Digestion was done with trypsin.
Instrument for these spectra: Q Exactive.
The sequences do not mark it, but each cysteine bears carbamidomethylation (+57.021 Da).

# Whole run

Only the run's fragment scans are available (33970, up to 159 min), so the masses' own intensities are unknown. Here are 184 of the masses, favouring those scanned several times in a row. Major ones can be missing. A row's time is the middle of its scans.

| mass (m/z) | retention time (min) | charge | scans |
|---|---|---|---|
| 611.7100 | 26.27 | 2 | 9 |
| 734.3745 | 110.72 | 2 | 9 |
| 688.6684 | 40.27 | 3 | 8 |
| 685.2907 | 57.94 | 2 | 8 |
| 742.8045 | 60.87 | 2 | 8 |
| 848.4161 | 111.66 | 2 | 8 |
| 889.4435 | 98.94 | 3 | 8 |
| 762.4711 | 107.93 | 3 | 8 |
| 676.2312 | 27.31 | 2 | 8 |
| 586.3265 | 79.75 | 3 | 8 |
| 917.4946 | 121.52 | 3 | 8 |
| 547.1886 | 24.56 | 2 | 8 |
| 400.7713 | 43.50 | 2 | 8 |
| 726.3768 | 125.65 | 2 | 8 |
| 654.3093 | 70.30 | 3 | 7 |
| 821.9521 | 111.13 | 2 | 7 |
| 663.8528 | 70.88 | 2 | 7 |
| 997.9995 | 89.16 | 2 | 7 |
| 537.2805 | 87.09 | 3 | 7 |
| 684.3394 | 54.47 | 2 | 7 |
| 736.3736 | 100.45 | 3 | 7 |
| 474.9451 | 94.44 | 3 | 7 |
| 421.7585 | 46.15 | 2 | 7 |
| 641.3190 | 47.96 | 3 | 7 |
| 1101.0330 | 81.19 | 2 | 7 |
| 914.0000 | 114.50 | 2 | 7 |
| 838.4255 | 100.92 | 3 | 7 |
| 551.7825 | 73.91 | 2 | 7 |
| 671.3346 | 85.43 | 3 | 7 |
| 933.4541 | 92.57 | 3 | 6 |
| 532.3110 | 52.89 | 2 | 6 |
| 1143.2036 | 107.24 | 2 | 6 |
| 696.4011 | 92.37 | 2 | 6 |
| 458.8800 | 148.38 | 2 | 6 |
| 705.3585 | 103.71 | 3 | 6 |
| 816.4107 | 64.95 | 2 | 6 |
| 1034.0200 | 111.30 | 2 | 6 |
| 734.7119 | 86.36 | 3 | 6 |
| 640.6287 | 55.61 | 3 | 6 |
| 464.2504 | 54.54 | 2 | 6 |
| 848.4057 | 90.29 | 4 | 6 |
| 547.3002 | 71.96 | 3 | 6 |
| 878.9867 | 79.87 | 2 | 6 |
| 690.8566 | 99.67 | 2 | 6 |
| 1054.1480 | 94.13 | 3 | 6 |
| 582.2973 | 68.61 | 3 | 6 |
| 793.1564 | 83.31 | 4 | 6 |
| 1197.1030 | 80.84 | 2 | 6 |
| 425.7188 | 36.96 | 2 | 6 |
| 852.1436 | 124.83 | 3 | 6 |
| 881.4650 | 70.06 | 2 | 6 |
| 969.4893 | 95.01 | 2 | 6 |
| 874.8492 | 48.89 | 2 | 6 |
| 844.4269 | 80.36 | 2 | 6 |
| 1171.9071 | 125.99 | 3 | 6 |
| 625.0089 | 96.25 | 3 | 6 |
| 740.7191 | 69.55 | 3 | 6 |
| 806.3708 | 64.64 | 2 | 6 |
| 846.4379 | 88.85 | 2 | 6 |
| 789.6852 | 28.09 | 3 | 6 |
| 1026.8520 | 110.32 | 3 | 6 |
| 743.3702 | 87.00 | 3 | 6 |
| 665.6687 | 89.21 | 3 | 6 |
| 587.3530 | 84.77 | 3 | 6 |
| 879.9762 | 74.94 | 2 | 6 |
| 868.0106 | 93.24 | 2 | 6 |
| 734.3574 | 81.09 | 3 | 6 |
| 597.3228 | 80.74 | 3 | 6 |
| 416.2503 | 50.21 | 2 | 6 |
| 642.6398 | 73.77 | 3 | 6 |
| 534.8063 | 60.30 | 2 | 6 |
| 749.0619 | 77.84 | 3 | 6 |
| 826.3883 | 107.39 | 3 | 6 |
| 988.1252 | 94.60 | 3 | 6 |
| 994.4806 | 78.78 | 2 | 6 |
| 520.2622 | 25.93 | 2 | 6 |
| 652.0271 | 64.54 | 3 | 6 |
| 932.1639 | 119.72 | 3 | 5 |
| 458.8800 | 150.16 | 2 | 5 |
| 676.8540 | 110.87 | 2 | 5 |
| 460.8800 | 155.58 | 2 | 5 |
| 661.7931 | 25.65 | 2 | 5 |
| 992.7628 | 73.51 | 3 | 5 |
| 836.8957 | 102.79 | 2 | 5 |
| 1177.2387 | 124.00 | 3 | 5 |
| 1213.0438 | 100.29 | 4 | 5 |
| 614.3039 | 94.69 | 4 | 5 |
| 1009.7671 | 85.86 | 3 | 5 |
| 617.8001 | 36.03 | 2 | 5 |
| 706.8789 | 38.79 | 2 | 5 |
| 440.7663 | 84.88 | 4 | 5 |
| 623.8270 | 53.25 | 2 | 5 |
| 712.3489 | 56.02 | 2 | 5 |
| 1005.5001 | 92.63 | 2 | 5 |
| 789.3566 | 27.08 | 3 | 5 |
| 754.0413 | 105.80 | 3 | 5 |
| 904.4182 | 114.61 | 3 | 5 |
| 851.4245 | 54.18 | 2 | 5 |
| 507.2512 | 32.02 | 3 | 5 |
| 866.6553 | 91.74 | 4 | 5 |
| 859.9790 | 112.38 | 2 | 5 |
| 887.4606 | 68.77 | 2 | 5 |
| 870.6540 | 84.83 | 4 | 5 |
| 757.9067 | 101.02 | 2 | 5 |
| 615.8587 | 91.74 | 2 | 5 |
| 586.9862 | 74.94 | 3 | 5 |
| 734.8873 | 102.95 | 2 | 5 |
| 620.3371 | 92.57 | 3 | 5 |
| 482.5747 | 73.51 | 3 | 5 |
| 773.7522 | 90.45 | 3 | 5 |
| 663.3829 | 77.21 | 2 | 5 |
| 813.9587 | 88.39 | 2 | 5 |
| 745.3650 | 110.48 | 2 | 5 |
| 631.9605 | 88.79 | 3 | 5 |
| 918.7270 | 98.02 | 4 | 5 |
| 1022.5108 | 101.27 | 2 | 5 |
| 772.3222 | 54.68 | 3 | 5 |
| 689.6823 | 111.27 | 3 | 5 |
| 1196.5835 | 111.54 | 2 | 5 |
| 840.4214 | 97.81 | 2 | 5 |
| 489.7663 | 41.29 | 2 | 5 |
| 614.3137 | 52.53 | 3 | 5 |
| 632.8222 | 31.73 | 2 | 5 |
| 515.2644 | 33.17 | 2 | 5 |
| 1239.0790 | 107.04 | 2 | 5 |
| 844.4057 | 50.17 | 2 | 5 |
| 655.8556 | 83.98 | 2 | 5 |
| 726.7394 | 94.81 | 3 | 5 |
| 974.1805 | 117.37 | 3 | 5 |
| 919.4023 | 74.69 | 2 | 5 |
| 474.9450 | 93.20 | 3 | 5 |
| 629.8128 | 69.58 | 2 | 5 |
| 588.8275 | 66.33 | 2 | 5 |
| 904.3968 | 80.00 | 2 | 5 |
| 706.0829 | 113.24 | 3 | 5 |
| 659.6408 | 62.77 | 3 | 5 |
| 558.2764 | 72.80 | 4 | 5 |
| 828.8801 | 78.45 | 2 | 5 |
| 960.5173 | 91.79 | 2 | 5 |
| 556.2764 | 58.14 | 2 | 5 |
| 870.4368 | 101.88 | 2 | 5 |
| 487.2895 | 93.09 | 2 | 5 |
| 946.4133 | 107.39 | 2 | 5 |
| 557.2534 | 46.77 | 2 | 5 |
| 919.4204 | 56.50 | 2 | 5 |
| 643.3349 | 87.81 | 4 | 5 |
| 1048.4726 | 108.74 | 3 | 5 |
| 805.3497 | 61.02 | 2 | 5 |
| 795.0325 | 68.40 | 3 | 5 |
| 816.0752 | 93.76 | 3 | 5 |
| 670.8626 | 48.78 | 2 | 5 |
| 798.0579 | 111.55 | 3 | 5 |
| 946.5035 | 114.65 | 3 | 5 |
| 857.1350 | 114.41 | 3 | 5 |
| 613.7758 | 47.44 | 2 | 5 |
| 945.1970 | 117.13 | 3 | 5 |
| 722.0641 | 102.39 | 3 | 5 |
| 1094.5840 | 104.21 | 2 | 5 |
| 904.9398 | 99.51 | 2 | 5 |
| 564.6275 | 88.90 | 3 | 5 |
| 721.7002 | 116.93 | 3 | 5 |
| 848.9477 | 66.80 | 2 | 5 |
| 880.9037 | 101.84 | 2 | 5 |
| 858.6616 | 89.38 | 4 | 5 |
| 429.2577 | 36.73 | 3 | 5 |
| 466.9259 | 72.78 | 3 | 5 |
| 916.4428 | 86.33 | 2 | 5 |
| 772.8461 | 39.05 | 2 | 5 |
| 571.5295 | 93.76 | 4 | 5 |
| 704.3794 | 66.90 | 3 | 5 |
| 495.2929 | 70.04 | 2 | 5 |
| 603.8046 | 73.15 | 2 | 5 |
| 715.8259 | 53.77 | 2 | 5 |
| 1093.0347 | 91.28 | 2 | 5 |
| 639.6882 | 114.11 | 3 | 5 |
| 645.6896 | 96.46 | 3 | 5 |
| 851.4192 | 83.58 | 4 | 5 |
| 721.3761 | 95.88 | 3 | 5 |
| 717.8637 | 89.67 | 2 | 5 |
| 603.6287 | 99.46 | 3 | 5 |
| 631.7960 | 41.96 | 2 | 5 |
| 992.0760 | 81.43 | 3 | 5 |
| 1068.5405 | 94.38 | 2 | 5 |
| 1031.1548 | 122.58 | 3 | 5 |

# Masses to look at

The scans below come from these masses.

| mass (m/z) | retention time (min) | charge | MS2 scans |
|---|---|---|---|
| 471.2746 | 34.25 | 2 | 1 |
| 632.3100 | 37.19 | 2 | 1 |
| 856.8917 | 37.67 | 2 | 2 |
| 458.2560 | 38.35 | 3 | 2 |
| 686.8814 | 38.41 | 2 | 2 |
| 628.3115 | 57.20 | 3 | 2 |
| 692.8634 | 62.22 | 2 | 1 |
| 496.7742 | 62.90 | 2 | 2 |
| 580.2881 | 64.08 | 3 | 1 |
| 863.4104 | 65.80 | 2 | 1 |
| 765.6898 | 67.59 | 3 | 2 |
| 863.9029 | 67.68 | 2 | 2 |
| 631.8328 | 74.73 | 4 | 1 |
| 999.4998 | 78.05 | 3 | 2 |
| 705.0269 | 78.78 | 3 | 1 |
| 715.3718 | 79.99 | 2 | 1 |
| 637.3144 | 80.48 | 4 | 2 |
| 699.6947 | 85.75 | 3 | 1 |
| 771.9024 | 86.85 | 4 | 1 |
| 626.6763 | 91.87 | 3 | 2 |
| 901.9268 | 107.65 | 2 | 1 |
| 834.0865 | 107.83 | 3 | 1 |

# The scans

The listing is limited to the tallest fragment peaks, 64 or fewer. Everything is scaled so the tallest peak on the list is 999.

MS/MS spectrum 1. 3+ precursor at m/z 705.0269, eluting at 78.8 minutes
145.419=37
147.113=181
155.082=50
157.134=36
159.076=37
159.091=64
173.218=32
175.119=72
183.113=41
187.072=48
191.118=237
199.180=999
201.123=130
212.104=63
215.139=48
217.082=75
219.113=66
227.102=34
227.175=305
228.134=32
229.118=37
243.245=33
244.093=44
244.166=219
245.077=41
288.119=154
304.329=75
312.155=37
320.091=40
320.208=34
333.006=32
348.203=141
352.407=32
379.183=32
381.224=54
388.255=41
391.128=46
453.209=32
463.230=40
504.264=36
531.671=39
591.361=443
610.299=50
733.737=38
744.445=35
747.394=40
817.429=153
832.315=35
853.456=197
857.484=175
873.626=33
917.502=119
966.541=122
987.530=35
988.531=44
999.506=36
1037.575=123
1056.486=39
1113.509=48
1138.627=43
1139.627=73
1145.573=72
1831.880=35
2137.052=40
Peptide: LITDAAGM(ox)DATALFDPIHPK - 0.90
Matched peaks: 147.113 y1 | 159.076 internal DA-28 | 187.072 internal DA | 191.118 y3(2+) | 199.180 a2 | 215.139 internal IT | 217.082 internal TD | 227.175 b2 | 244.166 y2 | 288.119 internal TDA | 320.091 internal GM(ox)D | 348.203 internal PIH | 381.224 y3 | 391.128 internal AGM(ox)D | 463.230 internal DPIH | 591.361 y5 | 853.456 y7 | 966.541 y8 | 1037.575 y9 | 1138.627 y10

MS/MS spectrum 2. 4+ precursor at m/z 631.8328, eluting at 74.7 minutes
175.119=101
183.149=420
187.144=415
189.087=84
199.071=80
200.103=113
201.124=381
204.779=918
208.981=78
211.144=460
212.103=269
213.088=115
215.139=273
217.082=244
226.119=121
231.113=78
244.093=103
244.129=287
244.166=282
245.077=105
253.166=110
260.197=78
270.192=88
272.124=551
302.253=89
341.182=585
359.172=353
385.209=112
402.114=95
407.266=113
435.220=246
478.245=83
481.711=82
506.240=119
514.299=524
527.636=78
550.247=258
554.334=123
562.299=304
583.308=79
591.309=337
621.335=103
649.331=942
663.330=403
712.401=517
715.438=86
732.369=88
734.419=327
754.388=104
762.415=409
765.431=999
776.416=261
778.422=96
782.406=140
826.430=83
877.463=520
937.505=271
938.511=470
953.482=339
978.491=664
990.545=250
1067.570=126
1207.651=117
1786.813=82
Peptide: IRYESITDPDKIEAQPNFFIK - 0.90
Matched peaks: 253.166 b2-17 | 260.197 y2 | 270.192 b2 | 341.182 internal PDK | 359.172 internal PNF | 407.266 y3 | 506.240 internal PNFF | 554.334 y4 | 562.299 b4 | 583.308 internal PDKIE | 621.335 a5 | 649.331 b5 | 734.419 a6 | 762.415 b6 | 765.431 y6 | 978.491 b8

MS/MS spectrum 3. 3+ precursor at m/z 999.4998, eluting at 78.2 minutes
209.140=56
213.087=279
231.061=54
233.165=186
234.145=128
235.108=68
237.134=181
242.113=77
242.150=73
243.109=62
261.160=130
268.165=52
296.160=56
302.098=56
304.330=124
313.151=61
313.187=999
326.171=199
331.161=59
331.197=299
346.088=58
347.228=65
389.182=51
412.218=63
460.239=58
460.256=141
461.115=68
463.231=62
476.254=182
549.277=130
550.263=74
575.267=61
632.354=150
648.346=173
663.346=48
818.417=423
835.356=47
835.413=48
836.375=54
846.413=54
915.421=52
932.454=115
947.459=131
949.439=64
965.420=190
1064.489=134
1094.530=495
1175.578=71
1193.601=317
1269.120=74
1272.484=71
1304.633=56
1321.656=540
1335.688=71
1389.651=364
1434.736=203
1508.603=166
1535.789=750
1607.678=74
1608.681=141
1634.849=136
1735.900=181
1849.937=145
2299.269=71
Peptide: AQIFSTAADNQNTVTIQVFEGERPMTK - 0.99
Matched peaks: 233.165 internal IF-28 | 235.108 internal FS | 242.150 internal QI | 243.109 internal NQ | 261.160 internal IF | 296.160 b3-17 | 313.187 b3 | 331.161 internal STAA | 460.256 b4 | 476.254 y4 | 632.354 y5 | 818.417 y7 | 947.459 y8 | 1094.530 y9 | 1175.578 y10-18 | 1193.601 y10 | 1269.120 y23(2+) | 1304.633 y11-17 | 1321.656 y11 | 1434.736 y12 | 1535.789 y13 | 1634.849 y14 | 1735.900 y15 | 1849.937 y16

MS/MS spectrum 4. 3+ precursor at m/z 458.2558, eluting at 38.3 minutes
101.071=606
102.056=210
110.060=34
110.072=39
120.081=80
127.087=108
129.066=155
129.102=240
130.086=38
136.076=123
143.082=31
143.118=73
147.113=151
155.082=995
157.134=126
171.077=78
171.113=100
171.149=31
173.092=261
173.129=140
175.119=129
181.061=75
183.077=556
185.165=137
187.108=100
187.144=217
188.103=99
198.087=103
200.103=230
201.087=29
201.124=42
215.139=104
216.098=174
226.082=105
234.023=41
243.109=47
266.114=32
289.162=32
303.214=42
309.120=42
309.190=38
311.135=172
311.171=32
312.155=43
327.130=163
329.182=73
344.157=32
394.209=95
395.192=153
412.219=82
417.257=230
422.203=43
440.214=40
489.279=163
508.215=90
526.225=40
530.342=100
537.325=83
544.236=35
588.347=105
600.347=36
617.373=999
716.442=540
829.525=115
Peptide: EAQNTLVSINRK - 0.99
Matched peaks: 101.071 imm(Q) | 102.056 a1 | 129.102 y1-18 | 130.086 y1-17 | 147.113 y1 | 173.092 a2 | 183.077 b2-18 | 201.087 b2 | 303.214 y2 | 309.190 y5(2+) | 311.135 b3-18 | 311.171 internal NTL-18 | 329.182 internal NTL | 344.157 internal QNT | 417.257 y3 | 526.225 b5-18 | 530.342 y4 | 544.236 b5 | 600.347 y5-17 | 617.373 y5 | 716.442 y6 | 829.525 y7

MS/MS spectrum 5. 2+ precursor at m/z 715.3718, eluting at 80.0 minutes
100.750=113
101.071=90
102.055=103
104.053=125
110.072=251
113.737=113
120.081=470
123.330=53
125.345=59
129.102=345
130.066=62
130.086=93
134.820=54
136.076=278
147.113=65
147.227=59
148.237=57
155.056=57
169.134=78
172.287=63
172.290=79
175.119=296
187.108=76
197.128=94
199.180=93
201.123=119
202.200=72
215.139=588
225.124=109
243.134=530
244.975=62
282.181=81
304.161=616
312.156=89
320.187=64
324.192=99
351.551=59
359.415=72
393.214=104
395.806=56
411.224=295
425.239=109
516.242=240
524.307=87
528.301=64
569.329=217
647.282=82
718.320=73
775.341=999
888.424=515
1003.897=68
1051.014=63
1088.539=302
Peptide: EIVSLLGAMPDER - 0.99
Matched peaks: 102.055 a1 | 104.053 imm(M) | 175.119 y1 | 187.108 internal VS | 201.123 internal SL | 215.139 a2 | 225.124 b2-18 | 243.134 b2 | 304.161 y2 | 324.192 b3-18 | 411.224 b4-18 | 516.242 y4 | 524.307 b5-18 | 647.282 y5 | 718.320 y6 | 775.341 y7 | 888.424 y8 | 1088.539 y10

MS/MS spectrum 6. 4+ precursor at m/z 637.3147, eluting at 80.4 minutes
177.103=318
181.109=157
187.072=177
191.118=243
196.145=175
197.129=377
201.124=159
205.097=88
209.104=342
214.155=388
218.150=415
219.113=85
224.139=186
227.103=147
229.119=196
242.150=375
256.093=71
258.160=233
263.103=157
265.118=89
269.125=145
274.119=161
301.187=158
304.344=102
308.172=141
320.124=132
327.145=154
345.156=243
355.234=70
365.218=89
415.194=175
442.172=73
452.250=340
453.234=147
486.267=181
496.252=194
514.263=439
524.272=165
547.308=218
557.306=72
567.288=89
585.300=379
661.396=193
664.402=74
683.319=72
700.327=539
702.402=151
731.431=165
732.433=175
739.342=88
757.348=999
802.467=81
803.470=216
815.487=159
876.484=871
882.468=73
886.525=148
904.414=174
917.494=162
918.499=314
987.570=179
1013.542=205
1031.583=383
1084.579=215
Peptide: EREVADGFDGTWVAHPDLVSFAK - 0.99
Matched peaks: 177.103 internal GF-28 | 181.109 internal AH-28 | 187.072 internal AD | 191.118 internal FA-28 | 201.124 y2-17 | 205.097 internal GF | 209.104 internal AH | 218.150 y2 | 219.113 internal FA | 229.119 internal EV | 263.103 internal FD | 269.125 b2-17 | 308.172 internal VAH | 320.124 internal DGF | 327.145 internal GTW-18 | 345.156 internal GTW | 365.218 y3 | 415.194 b3 | 452.250 y4 | 486.267 a4 | 496.252 b4-18 | 514.263 b4 | 557.306 a5 | 567.288 b5-18 | 585.300 b5 | 664.402 y6 | 700.327 b6 | 739.342 b7-18 | 757.348 b7 | 876.484 y8 | 904.414 b8 | 1013.542 y9 | 1084.579 y10

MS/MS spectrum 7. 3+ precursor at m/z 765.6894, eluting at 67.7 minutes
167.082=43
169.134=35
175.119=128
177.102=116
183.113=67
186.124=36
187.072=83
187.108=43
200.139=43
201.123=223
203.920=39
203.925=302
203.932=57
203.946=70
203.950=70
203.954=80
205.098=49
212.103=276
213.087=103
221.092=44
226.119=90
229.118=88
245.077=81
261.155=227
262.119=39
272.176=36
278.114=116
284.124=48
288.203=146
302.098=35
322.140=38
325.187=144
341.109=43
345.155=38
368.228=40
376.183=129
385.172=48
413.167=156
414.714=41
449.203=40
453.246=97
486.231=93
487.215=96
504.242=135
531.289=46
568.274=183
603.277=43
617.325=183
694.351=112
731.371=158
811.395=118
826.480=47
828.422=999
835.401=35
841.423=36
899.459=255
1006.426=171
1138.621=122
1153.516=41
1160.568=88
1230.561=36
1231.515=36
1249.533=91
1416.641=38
Peptide: YGIDATNVGDEGGFAPNIQDNK - 0.99
Matched peaks: 177.102 internal GF-28 | 187.072 internal DA | 201.123 internal ID-28 | 205.098 internal GF | 212.103 internal PN | 221.092 b2 | 229.118 internal ID | 245.077 internal DE | 261.155 y2 | 262.119 internal GGF | 302.098 internal GDE | 325.187 internal PNI | 376.183 y3 | 414.714 y7(2+) | 449.203 b4 | 453.246 internal PNIQ | 486.231 y4-18 | 487.215 y4-17 | 504.242 y4 | 568.274 internal PNIQD | 603.277 b6-18 | 617.325 y5 | 731.371 y6 | 811.395 y7-17 | 828.422 y7 | 899.459 y8 | 1160.568 y11 | 1231.515 b13-18 | 1249.533 b13

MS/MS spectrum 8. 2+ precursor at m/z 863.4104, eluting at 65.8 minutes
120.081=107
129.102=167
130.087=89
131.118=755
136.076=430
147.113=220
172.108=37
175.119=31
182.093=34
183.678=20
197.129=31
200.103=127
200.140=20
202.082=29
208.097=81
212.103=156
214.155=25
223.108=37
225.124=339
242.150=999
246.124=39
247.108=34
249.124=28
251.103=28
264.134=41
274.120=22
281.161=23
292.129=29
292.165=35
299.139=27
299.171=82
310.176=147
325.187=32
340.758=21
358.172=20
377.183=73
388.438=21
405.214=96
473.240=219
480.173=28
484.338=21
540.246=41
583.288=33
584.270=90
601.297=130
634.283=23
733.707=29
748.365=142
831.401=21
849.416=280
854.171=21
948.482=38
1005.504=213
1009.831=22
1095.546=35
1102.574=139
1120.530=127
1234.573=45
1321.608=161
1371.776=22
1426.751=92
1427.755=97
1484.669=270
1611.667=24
Peptide: LQYSNDGVTFQYYK - 0.99
Matched peaks: 120.081 imm(F) | 129.102 y1-18 | 130.087 y1-17 | 136.076 imm(Y) | 147.113 y1 | 202.082 internal SN | 214.155 a2 | 223.108 internal YS-28 | 225.124 b2-17 | 242.150 b2 | 249.124 internal TF | 251.103 internal YS | 264.134 internal QY-28 | 292.129 internal QY | 292.165 y2-18 | 310.176 y2 | 377.183 internal TFQ | 405.214 b3 | 473.240 y3 | 480.173 internal YSND | 540.246 internal TFQY | 583.288 y4-18 | 584.270 y4-17 | 601.297 y4 | 748.365 y5 | 831.401 y6-18 | 849.416 y6 | 948.482 y7 | 1005.504 y8 | 1120.530 y9 | 1234.573 y10 | 1321.608 y11 | 1484.669 y12

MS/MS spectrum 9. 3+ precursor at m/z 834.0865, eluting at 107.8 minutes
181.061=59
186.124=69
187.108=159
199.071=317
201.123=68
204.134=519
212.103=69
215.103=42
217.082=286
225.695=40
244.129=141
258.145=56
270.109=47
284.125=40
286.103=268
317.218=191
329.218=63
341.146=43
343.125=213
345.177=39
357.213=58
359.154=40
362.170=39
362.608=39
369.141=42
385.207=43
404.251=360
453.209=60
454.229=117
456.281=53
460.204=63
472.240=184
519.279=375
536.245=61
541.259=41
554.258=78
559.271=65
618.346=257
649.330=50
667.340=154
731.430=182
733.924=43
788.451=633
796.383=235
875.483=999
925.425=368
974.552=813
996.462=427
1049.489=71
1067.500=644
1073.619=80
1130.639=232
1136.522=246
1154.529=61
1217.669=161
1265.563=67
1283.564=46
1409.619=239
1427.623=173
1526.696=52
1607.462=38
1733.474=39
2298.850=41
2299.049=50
Peptide: DLSHTLEEAASESGVVSGLVDSIGK - 0.99
Matched peaks: 186.124 y2-18 | 187.108 y2-17 | 199.071 internal SE-18 | 201.123 a2 | 204.134 y2 | 215.103 internal VD | 217.082 internal SE | 244.129 internal SGV | 258.145 internal SGL | 317.218 y3 | 357.213 y7-18(2+) | 359.154 internal EAAS | 385.207 internal GLVD | 404.251 y4 | 453.209 b4 | 519.279 y5 | 536.245 b5-18 | 554.258 b5 | 618.346 y6 | 649.330 b6-18 | 667.340 b6 | 731.430 y7 | 788.451 y8 | 796.383 b7 | 875.483 y9 | 925.425 b8 | 974.552 y10 | 996.462 b9 | 1049.489 b10-18 | 1067.500 b10 | 1073.619 y11 | 1130.639 y12 | 1136.522 b11-18 | 1154.529 b11 | 1217.669 y13 | 1265.563 b12-18 | 1283.564 b12 | 1409.619 b14-18 | 1427.623 b14 | 1526.696 b15

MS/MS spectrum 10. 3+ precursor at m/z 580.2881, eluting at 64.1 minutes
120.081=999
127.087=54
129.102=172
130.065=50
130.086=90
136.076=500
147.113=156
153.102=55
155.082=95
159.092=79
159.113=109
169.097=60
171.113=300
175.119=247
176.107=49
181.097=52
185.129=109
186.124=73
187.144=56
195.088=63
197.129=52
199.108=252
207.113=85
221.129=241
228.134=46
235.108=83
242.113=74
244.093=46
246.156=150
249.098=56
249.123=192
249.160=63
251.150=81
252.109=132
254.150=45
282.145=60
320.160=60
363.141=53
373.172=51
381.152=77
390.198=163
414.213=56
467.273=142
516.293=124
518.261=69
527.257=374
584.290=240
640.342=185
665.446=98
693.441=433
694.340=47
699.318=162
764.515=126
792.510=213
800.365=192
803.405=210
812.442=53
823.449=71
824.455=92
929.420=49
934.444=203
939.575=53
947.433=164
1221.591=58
Peptide: TPTFATSVMYIHNEK - 0.99
Matched peaks: 120.081 imm(F) | 129.102 y1-18 | 130.086 y1-17 | 136.076 imm(Y) | 147.113 y1 | 171.113 a2 | 181.097 b2-18 | 199.108 b2 | 221.129 internal TF-28 | 244.093 internal NE | 249.123 internal TF | 251.150 internal IH | 252.109 internal HN | 282.145 b3-18 | 320.160 internal TFA | 363.141 internal HNE-18 | 373.172 y3-17 | 381.152 internal HNE | 390.198 y3 | 414.213 internal YIH | 518.261 b5 | 527.257 y4 | 640.342 y5 | 803.405 y6 | 934.444 y7 | 1221.591 y10

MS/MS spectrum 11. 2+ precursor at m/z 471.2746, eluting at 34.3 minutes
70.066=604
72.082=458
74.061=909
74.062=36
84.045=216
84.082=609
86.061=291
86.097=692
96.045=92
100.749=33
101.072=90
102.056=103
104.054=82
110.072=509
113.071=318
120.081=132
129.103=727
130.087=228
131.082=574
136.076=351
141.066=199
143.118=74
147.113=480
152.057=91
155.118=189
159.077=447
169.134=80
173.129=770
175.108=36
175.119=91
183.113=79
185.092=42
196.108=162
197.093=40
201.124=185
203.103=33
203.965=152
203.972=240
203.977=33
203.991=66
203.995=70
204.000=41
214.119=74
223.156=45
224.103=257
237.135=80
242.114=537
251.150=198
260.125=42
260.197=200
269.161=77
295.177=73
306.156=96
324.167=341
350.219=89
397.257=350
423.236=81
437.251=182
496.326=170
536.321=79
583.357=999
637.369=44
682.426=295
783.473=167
Peptide: GTTVSVHLK - 0.99
Matched peaks: 72.082 imm(V) | 74.061 imm(T) | 84.082 imm(K-17) | 86.097 imm(L/I) | 110.072 imm(H) | 129.103 y1-18 | 130.087 y1-17 | 131.082 a2 | 141.066 b2-18 | 147.113 y1 | 159.077 b2 | 173.129 internal TV-28 | 175.108 internal TT-28 | 183.113 internal TV-18 | 185.092 internal TT-18 | 201.124 internal TV | 203.103 internal TT | 223.156 internal HL-28 | 237.135 internal VH | 242.114 b3-18 | 251.150 internal HL | 260.125 b3 | 260.197 y2 | 306.156 internal SVH-18 | 324.167 internal SVH | 350.219 internal VHL | 397.257 y3 | 423.236 internal VSVH | 437.251 internal SVHL | 496.326 y4 | 583.357 y5 | 682.426 y6 | 783.473 y7

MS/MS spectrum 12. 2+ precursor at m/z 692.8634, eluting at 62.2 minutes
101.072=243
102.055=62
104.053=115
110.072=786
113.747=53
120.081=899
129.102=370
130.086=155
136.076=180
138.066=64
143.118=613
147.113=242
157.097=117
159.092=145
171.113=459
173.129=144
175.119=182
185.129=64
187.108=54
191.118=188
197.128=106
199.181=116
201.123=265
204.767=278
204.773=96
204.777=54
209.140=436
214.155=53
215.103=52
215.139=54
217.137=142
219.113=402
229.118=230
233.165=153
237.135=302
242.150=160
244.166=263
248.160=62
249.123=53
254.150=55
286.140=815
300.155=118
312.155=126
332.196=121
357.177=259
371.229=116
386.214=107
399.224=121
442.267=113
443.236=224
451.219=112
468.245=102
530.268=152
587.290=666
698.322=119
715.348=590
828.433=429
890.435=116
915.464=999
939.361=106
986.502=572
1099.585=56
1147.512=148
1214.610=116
Peptide: GIDLASLQGSGPGGR - 0.99
Matched peaks: 101.072 imm(Q) | 143.118 a2 | 171.113 b2 | 173.129 internal SL-28 | 175.119 y1 | 185.129 internal LA | 201.123 internal SL | 214.155 internal LQ-28 | 229.118 internal ID | 242.150 internal LQ | 286.140 b3 | 300.155 internal DLA | 371.229 a4 | 386.214 y4 | 399.224 b4 | 443.236 y5 | 530.268 y6 | 587.290 y7 | 698.322 y8-17 | 715.348 y8 | 828.433 y9 | 915.464 y10 | 986.502 y11 | 1099.585 y12 | 1214.610 y13

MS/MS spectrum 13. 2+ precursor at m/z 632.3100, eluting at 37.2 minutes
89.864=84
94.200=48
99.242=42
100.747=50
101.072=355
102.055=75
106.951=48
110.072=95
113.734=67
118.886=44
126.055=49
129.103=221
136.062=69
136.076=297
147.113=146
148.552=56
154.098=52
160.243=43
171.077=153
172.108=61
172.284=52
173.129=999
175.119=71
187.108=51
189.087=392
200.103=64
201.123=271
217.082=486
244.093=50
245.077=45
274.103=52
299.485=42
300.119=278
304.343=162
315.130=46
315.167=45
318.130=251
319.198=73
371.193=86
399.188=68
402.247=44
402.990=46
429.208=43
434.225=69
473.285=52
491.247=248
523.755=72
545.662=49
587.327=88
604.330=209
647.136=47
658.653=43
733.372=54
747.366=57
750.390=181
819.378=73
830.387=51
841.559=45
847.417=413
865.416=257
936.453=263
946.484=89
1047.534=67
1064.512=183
Peptide: SETVNELGDTAK - 0.99
Matched peaks: 102.055 imm(E) | 129.103 y1-18 | 147.113 y1 | 189.087 a2 | 201.123 y2-17 | 217.082 b2 | 274.103 internal GDT | 300.119 b3-18 | 315.167 internal TVN | 318.130 b3 | 319.198 y3 | 399.188 b4-18 | 434.225 y4 | 491.247 y5 | 604.330 y6 | 733.372 y7 | 830.387 b8 | 847.417 y8 | 946.484 y9 | 1047.534 y10

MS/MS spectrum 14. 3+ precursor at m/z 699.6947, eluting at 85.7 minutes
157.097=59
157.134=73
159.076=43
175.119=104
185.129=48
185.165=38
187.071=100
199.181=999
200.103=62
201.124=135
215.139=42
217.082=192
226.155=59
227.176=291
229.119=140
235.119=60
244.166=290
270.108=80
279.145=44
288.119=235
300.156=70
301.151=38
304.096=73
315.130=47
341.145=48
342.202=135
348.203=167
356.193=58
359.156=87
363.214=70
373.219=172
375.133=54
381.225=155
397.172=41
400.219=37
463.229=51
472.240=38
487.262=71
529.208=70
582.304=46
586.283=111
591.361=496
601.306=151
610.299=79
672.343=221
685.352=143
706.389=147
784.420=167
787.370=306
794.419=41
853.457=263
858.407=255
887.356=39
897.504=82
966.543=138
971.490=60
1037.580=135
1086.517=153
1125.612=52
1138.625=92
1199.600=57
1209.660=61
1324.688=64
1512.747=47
Relative to scan 1, the neutral mass is about 16.00 Da lighter. The peaks in common include scan 1's b2, y2, y3, y5, y7, y8, y9 and y10.
Peptide: LITDAAGMDATALFDPIHPK - 0.99
Matched peaks: 199.181 a2 | 200.103 internal AAG | 226.155 y2-18 | 227.176 b2 | 244.166 y2 | 270.108 internal TDA-18 | 288.119 internal TDA | 304.096 internal GMD | 315.130 internal DAAG | 348.203 internal PIH | 359.156 internal TDAA | 363.214 y3-18 | 375.133 internal AGMD | 381.225 y3 | 463.229 internal DPIH | 591.361 y5 | 706.389 y6 | 853.457 y7 | 966.543 y8 | 1037.580 y9 | 1138.625 y10 | 1209.660 y11 | 1324.688 y12 | 1512.747 y14

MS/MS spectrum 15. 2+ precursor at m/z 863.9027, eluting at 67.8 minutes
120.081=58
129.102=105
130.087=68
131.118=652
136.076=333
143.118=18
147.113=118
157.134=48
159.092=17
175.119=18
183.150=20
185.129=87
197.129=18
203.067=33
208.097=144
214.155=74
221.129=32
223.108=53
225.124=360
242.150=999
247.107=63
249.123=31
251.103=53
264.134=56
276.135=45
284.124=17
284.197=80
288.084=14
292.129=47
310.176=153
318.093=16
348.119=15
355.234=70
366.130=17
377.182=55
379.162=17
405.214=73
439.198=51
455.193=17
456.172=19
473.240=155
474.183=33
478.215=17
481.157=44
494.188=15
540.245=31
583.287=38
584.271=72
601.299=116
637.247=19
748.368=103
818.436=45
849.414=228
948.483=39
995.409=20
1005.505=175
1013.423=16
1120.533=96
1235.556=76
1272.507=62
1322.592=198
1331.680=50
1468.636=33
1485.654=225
Against scan 8, the neutral mass is about 0.98 Da heavier. Recurring here: that scan's y2, y3, y4, y5, y6, y7, y8 and y9. Moved by the same mass: scan 8's y10 to 1235.556, y11 to 1322.592, y12 to 1485.654.
Peptide: LQYSN(deam)DGVTFQYYK - 0.99
Matched peaks: 120.081 imm(F) | 129.102 y1-18 | 130.087 y1-17 | 136.076 imm(Y) | 147.113 y1 | 203.067 internal SN(deam) | 214.155 a2 | 221.129 internal TF-28 | 223.108 internal YS-28 | 225.124 b2-17 | 242.150 b2 | 249.123 internal TF | 251.103 internal YS | 264.134 internal QY-28 | 276.135 internal FQ | 288.084 internal N(deam)DG | 292.129 internal QY | 310.176 y2 | 318.093 internal SN(deam)D | 348.119 internal YSN(deam)-18 | 366.130 internal YSN(deam) | 377.182 internal TFQ | 379.162 internal QYS | 405.214 b3 | 439.198 internal FQY | 455.193 internal QYY | 473.240 y3 | 481.157 internal YSN(deam)D | 494.188 internal QYSN(deam) | 540.245 internal TFQY | 583.287 y4-18 | 584.271 y4-17 | 601.299 y4 | 748.368 y5 | 849.414 y6 | 948.483 y7 | 1005.505 y8 | 1120.533 y9 | 1235.556 y10 | 1322.592 y11 | 1468.636 y12-17 | 1485.654 y12

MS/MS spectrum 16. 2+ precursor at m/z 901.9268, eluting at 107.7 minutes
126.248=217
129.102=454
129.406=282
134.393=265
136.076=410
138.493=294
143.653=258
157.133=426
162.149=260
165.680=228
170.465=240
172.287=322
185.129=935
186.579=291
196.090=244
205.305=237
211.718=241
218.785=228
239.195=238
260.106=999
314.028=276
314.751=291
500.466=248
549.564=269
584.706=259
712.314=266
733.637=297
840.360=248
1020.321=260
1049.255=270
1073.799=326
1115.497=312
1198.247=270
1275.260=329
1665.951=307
Peptide: ALMQMIQQFSSDFEK - 0.60
Matched peaks: 129.102 y1-18 | 157.133 a2 | 185.129 b2 | 712.314 y6 | 1115.497 y9

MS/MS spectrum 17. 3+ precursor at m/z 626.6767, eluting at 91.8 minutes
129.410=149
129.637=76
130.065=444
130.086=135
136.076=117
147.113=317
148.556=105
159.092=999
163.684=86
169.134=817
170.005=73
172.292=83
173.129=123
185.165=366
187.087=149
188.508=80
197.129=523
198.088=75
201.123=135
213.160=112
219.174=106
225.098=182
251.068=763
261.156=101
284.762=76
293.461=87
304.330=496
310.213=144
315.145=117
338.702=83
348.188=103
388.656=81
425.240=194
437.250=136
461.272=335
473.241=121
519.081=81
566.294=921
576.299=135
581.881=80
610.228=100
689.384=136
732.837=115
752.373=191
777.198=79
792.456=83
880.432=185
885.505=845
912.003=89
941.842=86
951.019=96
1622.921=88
Peptide: HSVLEWQLPVIDLSNK - 0.99
Matched peaks: 130.086 y1-17 | 147.113 y1 | 159.092 imm(W) | 169.134 internal PV-28 | 173.129 internal LS-28 | 185.165 internal VL-28 | 197.129 internal PV | 201.123 internal LS | 213.160 internal VL | 225.098 b2 | 261.156 y2 | 310.213 internal LPV | 315.145 internal WQ | 348.188 y3 | 425.240 internal PVID | 437.250 b4 | 461.272 y4 | 566.294 b5 | 576.299 y5 | 689.384 y6 | 752.373 b6 | 880.432 b7 | 885.505 y8

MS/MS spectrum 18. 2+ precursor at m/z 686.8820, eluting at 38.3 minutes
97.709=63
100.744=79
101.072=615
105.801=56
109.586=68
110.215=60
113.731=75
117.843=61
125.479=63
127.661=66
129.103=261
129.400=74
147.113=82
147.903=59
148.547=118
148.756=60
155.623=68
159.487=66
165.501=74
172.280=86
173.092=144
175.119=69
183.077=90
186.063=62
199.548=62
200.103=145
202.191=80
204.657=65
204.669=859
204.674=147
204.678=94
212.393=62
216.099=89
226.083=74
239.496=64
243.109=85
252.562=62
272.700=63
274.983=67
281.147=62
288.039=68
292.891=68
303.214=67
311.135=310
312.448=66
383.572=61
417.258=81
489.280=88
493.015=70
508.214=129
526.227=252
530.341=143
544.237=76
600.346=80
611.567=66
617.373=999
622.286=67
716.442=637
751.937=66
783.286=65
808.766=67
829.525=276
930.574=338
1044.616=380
Same neutral mass as scan 4, in a different charge state and at about the same time. The peaks in common include scan 4's b5, y1, y2, y3, y4, y5, y6 and y7.
Peptide: EAQNTLVSINRK - 0.99
Matched peaks: 101.072 imm(Q) | 129.103 y1-18 | 147.113 y1 | 173.092 a2 | 183.077 b2-18 | 200.103 internal AQ | 216.099 internal NT | 243.109 internal QN | 303.214 y2 | 311.135 b3-18 | 417.258 y3 | 526.227 b5-18 | 530.341 y4 | 544.237 b5 | 600.346 y5-17 | 617.373 y5 | 716.442 y6 | 829.525 y7 | 930.574 y8 | 1044.616 y9

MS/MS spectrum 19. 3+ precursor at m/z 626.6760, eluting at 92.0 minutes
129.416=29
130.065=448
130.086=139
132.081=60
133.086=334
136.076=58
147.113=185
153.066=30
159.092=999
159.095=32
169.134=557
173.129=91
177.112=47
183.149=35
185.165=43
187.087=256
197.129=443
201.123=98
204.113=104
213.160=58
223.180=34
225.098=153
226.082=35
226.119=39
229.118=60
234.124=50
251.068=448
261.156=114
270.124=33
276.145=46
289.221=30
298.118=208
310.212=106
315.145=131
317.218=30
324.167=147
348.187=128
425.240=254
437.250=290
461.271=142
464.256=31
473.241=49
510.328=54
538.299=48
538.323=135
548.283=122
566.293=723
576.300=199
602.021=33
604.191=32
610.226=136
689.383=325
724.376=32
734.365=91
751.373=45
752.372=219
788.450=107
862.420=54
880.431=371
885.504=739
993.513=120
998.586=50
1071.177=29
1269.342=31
Same precursor as scan 17 and at about the same time. Recurring here: that scan's b7, y1, y2, y3, y4, y5, y6 and y8.
Peptide: HSVLEWQLPVIDLSNK - 0.99
Matched peaks: 130.086 y1-17 | 147.113 y1 | 159.092 imm(W) | 169.134 internal PV-28 | 173.129 internal LS-28 | 185.165 internal VL-28 | 197.129 internal PV | 201.123 internal LS | 213.160 internal VL | 225.098 b2 | 229.118 internal ID | 261.156 y2 | 310.212 internal LPV | 315.145 internal WQ | 324.167 b3 | 348.187 y3 | 425.240 internal PVID | 437.250 b4 | 461.271 y4 | 538.299 a5 | 538.323 internal PVIDL | 548.283 b5-18 | 566.293 b5 | 576.300 y5 | 689.383 y6 | 724.376 a6 | 734.365 b6-18 | 752.372 b6 | 788.450 y7 | 862.420 b7-18 | 880.431 b7 | 885.504 y8 | 993.513 b8 | 998.586 y9

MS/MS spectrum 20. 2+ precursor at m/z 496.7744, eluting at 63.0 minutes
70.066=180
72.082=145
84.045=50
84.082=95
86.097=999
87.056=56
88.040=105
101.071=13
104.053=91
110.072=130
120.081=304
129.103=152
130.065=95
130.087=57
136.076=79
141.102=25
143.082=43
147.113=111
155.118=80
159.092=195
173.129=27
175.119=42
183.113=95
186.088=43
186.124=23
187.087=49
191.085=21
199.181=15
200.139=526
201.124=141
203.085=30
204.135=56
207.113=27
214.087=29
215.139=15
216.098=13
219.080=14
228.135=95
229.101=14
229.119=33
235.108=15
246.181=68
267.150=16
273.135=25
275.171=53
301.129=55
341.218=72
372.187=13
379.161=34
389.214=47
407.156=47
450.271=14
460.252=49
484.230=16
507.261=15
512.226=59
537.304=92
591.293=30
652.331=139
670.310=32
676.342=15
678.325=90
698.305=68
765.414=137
Peptide: NLIDSGFVK - 0.99
Matched peaks: 72.082 imm(V) | 84.082 imm(K-17) | 86.097 imm(L/I) | 87.056 a1 | 88.040 imm(D) | 120.081 imm(F) | 129.103 y1-18 | 130.087 y1-17 | 147.113 y1 | 200.139 a2 | 201.124 internal ID-28 | 228.135 b2 | 229.119 internal ID | 246.181 y2 | 341.218 b3 | 407.156 internal DSGF | 450.271 y4 | 537.304 y5 | 652.331 y6 | 765.414 y7

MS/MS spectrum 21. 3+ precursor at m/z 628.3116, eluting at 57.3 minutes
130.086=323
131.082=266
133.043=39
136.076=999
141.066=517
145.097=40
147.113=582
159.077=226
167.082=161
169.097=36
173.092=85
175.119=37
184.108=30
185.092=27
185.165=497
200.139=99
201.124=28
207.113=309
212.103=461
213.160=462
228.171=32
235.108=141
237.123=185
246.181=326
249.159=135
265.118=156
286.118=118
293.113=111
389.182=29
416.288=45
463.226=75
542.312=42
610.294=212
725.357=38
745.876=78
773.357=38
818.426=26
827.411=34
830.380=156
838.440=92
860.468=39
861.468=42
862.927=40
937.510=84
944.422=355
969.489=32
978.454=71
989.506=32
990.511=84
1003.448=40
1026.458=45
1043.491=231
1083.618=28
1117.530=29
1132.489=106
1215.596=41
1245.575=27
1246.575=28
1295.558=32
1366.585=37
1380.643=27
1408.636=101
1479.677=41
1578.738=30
Peptide: GTAYEYDGPRVEEGIVK - 0.90
Matched peaks: 130.086 y1-17 | 131.082 a2 | 136.076 imm(Y) | 141.066 b2-18 | 145.097 internal TA-28 | 147.113 y1 | 159.077 b2 | 173.092 internal TA | 185.165 internal IV-28 | 207.113 internal AY-28 | 212.103 b3-18 | 213.160 internal IV | 228.171 y2-18 | 235.108 internal AY | 246.181 y2 | 265.118 internal YE-28 | 293.113 internal YE | 416.288 y4 | 542.312 y10(2+) | 745.876 y13(2+) | 827.411 y14(2+) | 862.927 y15(2+) | 1083.618 y10

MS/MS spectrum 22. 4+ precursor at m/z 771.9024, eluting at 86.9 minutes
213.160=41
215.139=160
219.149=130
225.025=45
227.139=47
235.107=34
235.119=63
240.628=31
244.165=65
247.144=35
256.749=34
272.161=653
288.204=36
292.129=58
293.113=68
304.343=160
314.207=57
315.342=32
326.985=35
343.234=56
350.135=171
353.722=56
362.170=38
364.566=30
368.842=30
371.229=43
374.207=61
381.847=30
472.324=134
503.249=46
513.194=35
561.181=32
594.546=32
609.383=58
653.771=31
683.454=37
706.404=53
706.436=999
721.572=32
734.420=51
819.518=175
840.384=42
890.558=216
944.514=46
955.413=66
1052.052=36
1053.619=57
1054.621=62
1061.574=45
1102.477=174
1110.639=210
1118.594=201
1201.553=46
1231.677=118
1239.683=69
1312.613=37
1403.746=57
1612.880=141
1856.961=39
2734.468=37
Peptide: TGIVFDSGDGVSHTVPIYEGYALPHAILR - 0.90
Matched peaks: 213.160 internal IV | 219.149 internal VF-28 | 235.107 internal YA | 235.119 internal PH | 244.165 a3 | 247.144 internal VF | 272.161 b3 | 288.204 y2 | 292.129 internal GYA | 293.113 internal YE | 343.234 a4 | 350.135 internal FDS | 353.722 y6(2+) | 362.170 internal VFD | 371.229 b4 | 374.207 internal PIY | 472.324 y4 | 503.249 internal PIYE | 513.194 internal YEGY | 609.383 y5 | 706.436 y6 | 819.518 y7 | 890.558 y8 | 1053.619 y9 | 1054.621 y9 M+1 | 1110.639 y10 | 1239.683 y11 | 1612.880 y14

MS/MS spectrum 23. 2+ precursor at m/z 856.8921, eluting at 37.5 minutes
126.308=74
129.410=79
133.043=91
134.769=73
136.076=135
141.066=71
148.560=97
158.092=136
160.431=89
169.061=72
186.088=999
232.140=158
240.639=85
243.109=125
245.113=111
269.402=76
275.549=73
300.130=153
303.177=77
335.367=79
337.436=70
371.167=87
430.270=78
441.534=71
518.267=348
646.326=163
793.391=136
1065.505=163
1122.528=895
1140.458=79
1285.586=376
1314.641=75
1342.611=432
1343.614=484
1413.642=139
Peptide: NANAGYGGSQFQGGTAGR - 0.99
Matched peaks: 136.076 imm(Y) | 158.092 a2 | 169.061 b2-17 | 186.088 b2 | 232.140 y2 | 243.109 internal NAG | 300.130 b3 | 303.177 y3 | 371.167 b4 | 518.267 y6 | 646.326 y7 | 793.391 y8 | 1065.505 y11 | 1122.528 y12 | 1285.586 y13 | 1342.611 y14 | 1343.614 y14 M+1 | 1413.642 y15

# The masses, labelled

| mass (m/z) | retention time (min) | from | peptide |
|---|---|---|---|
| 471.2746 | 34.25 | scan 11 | GTTVSVHLK |
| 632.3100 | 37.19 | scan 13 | SETVNELGDTAK |
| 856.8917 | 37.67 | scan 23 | NANAGYGGSQFQGGTAGR |
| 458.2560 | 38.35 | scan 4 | EAQNTLVSINRK |
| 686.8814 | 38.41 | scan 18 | EAQNTLVSINRK |
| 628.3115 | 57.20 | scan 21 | GTAYEYDGPRVEEGIVK |
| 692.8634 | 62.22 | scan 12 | GIDLASLQGSGPGGR |
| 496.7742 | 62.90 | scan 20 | NLIDSGFVK |
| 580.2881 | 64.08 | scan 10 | TPTFATSVMYIHNEK |
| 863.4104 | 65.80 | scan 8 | LQYSNDGVTFQYYK |
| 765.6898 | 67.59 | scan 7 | YGIDATNVGDEGGFAPNIQDNK |
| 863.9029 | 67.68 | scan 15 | LQYSN(deam)DGVTFQYYK |
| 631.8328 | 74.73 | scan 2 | IRYESITDPDKIEAQPNFFIK |
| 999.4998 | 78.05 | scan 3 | AQIFSTAADNQNTVTIQVFEGERPMTK |
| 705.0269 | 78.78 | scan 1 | LITDAAGM(ox)DATALFDPIHPK |
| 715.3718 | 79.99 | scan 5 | EIVSLLGAMPDER |
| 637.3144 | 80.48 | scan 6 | EREVADGFDGTWVAHPDLVSFAK |
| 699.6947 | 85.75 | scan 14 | LITDAAGMDATALFDPIHPK |
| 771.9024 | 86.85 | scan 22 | TGIVFDSGDGVSHTVPIYEGYALPHAILR |
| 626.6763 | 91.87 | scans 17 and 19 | HSVLEWQLPVIDLSNK |
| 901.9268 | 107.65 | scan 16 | ALMQMIQQFSSDFEK (uncertain) |
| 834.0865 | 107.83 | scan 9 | DLSHTLEEAASESGVVSGLVDSIGK |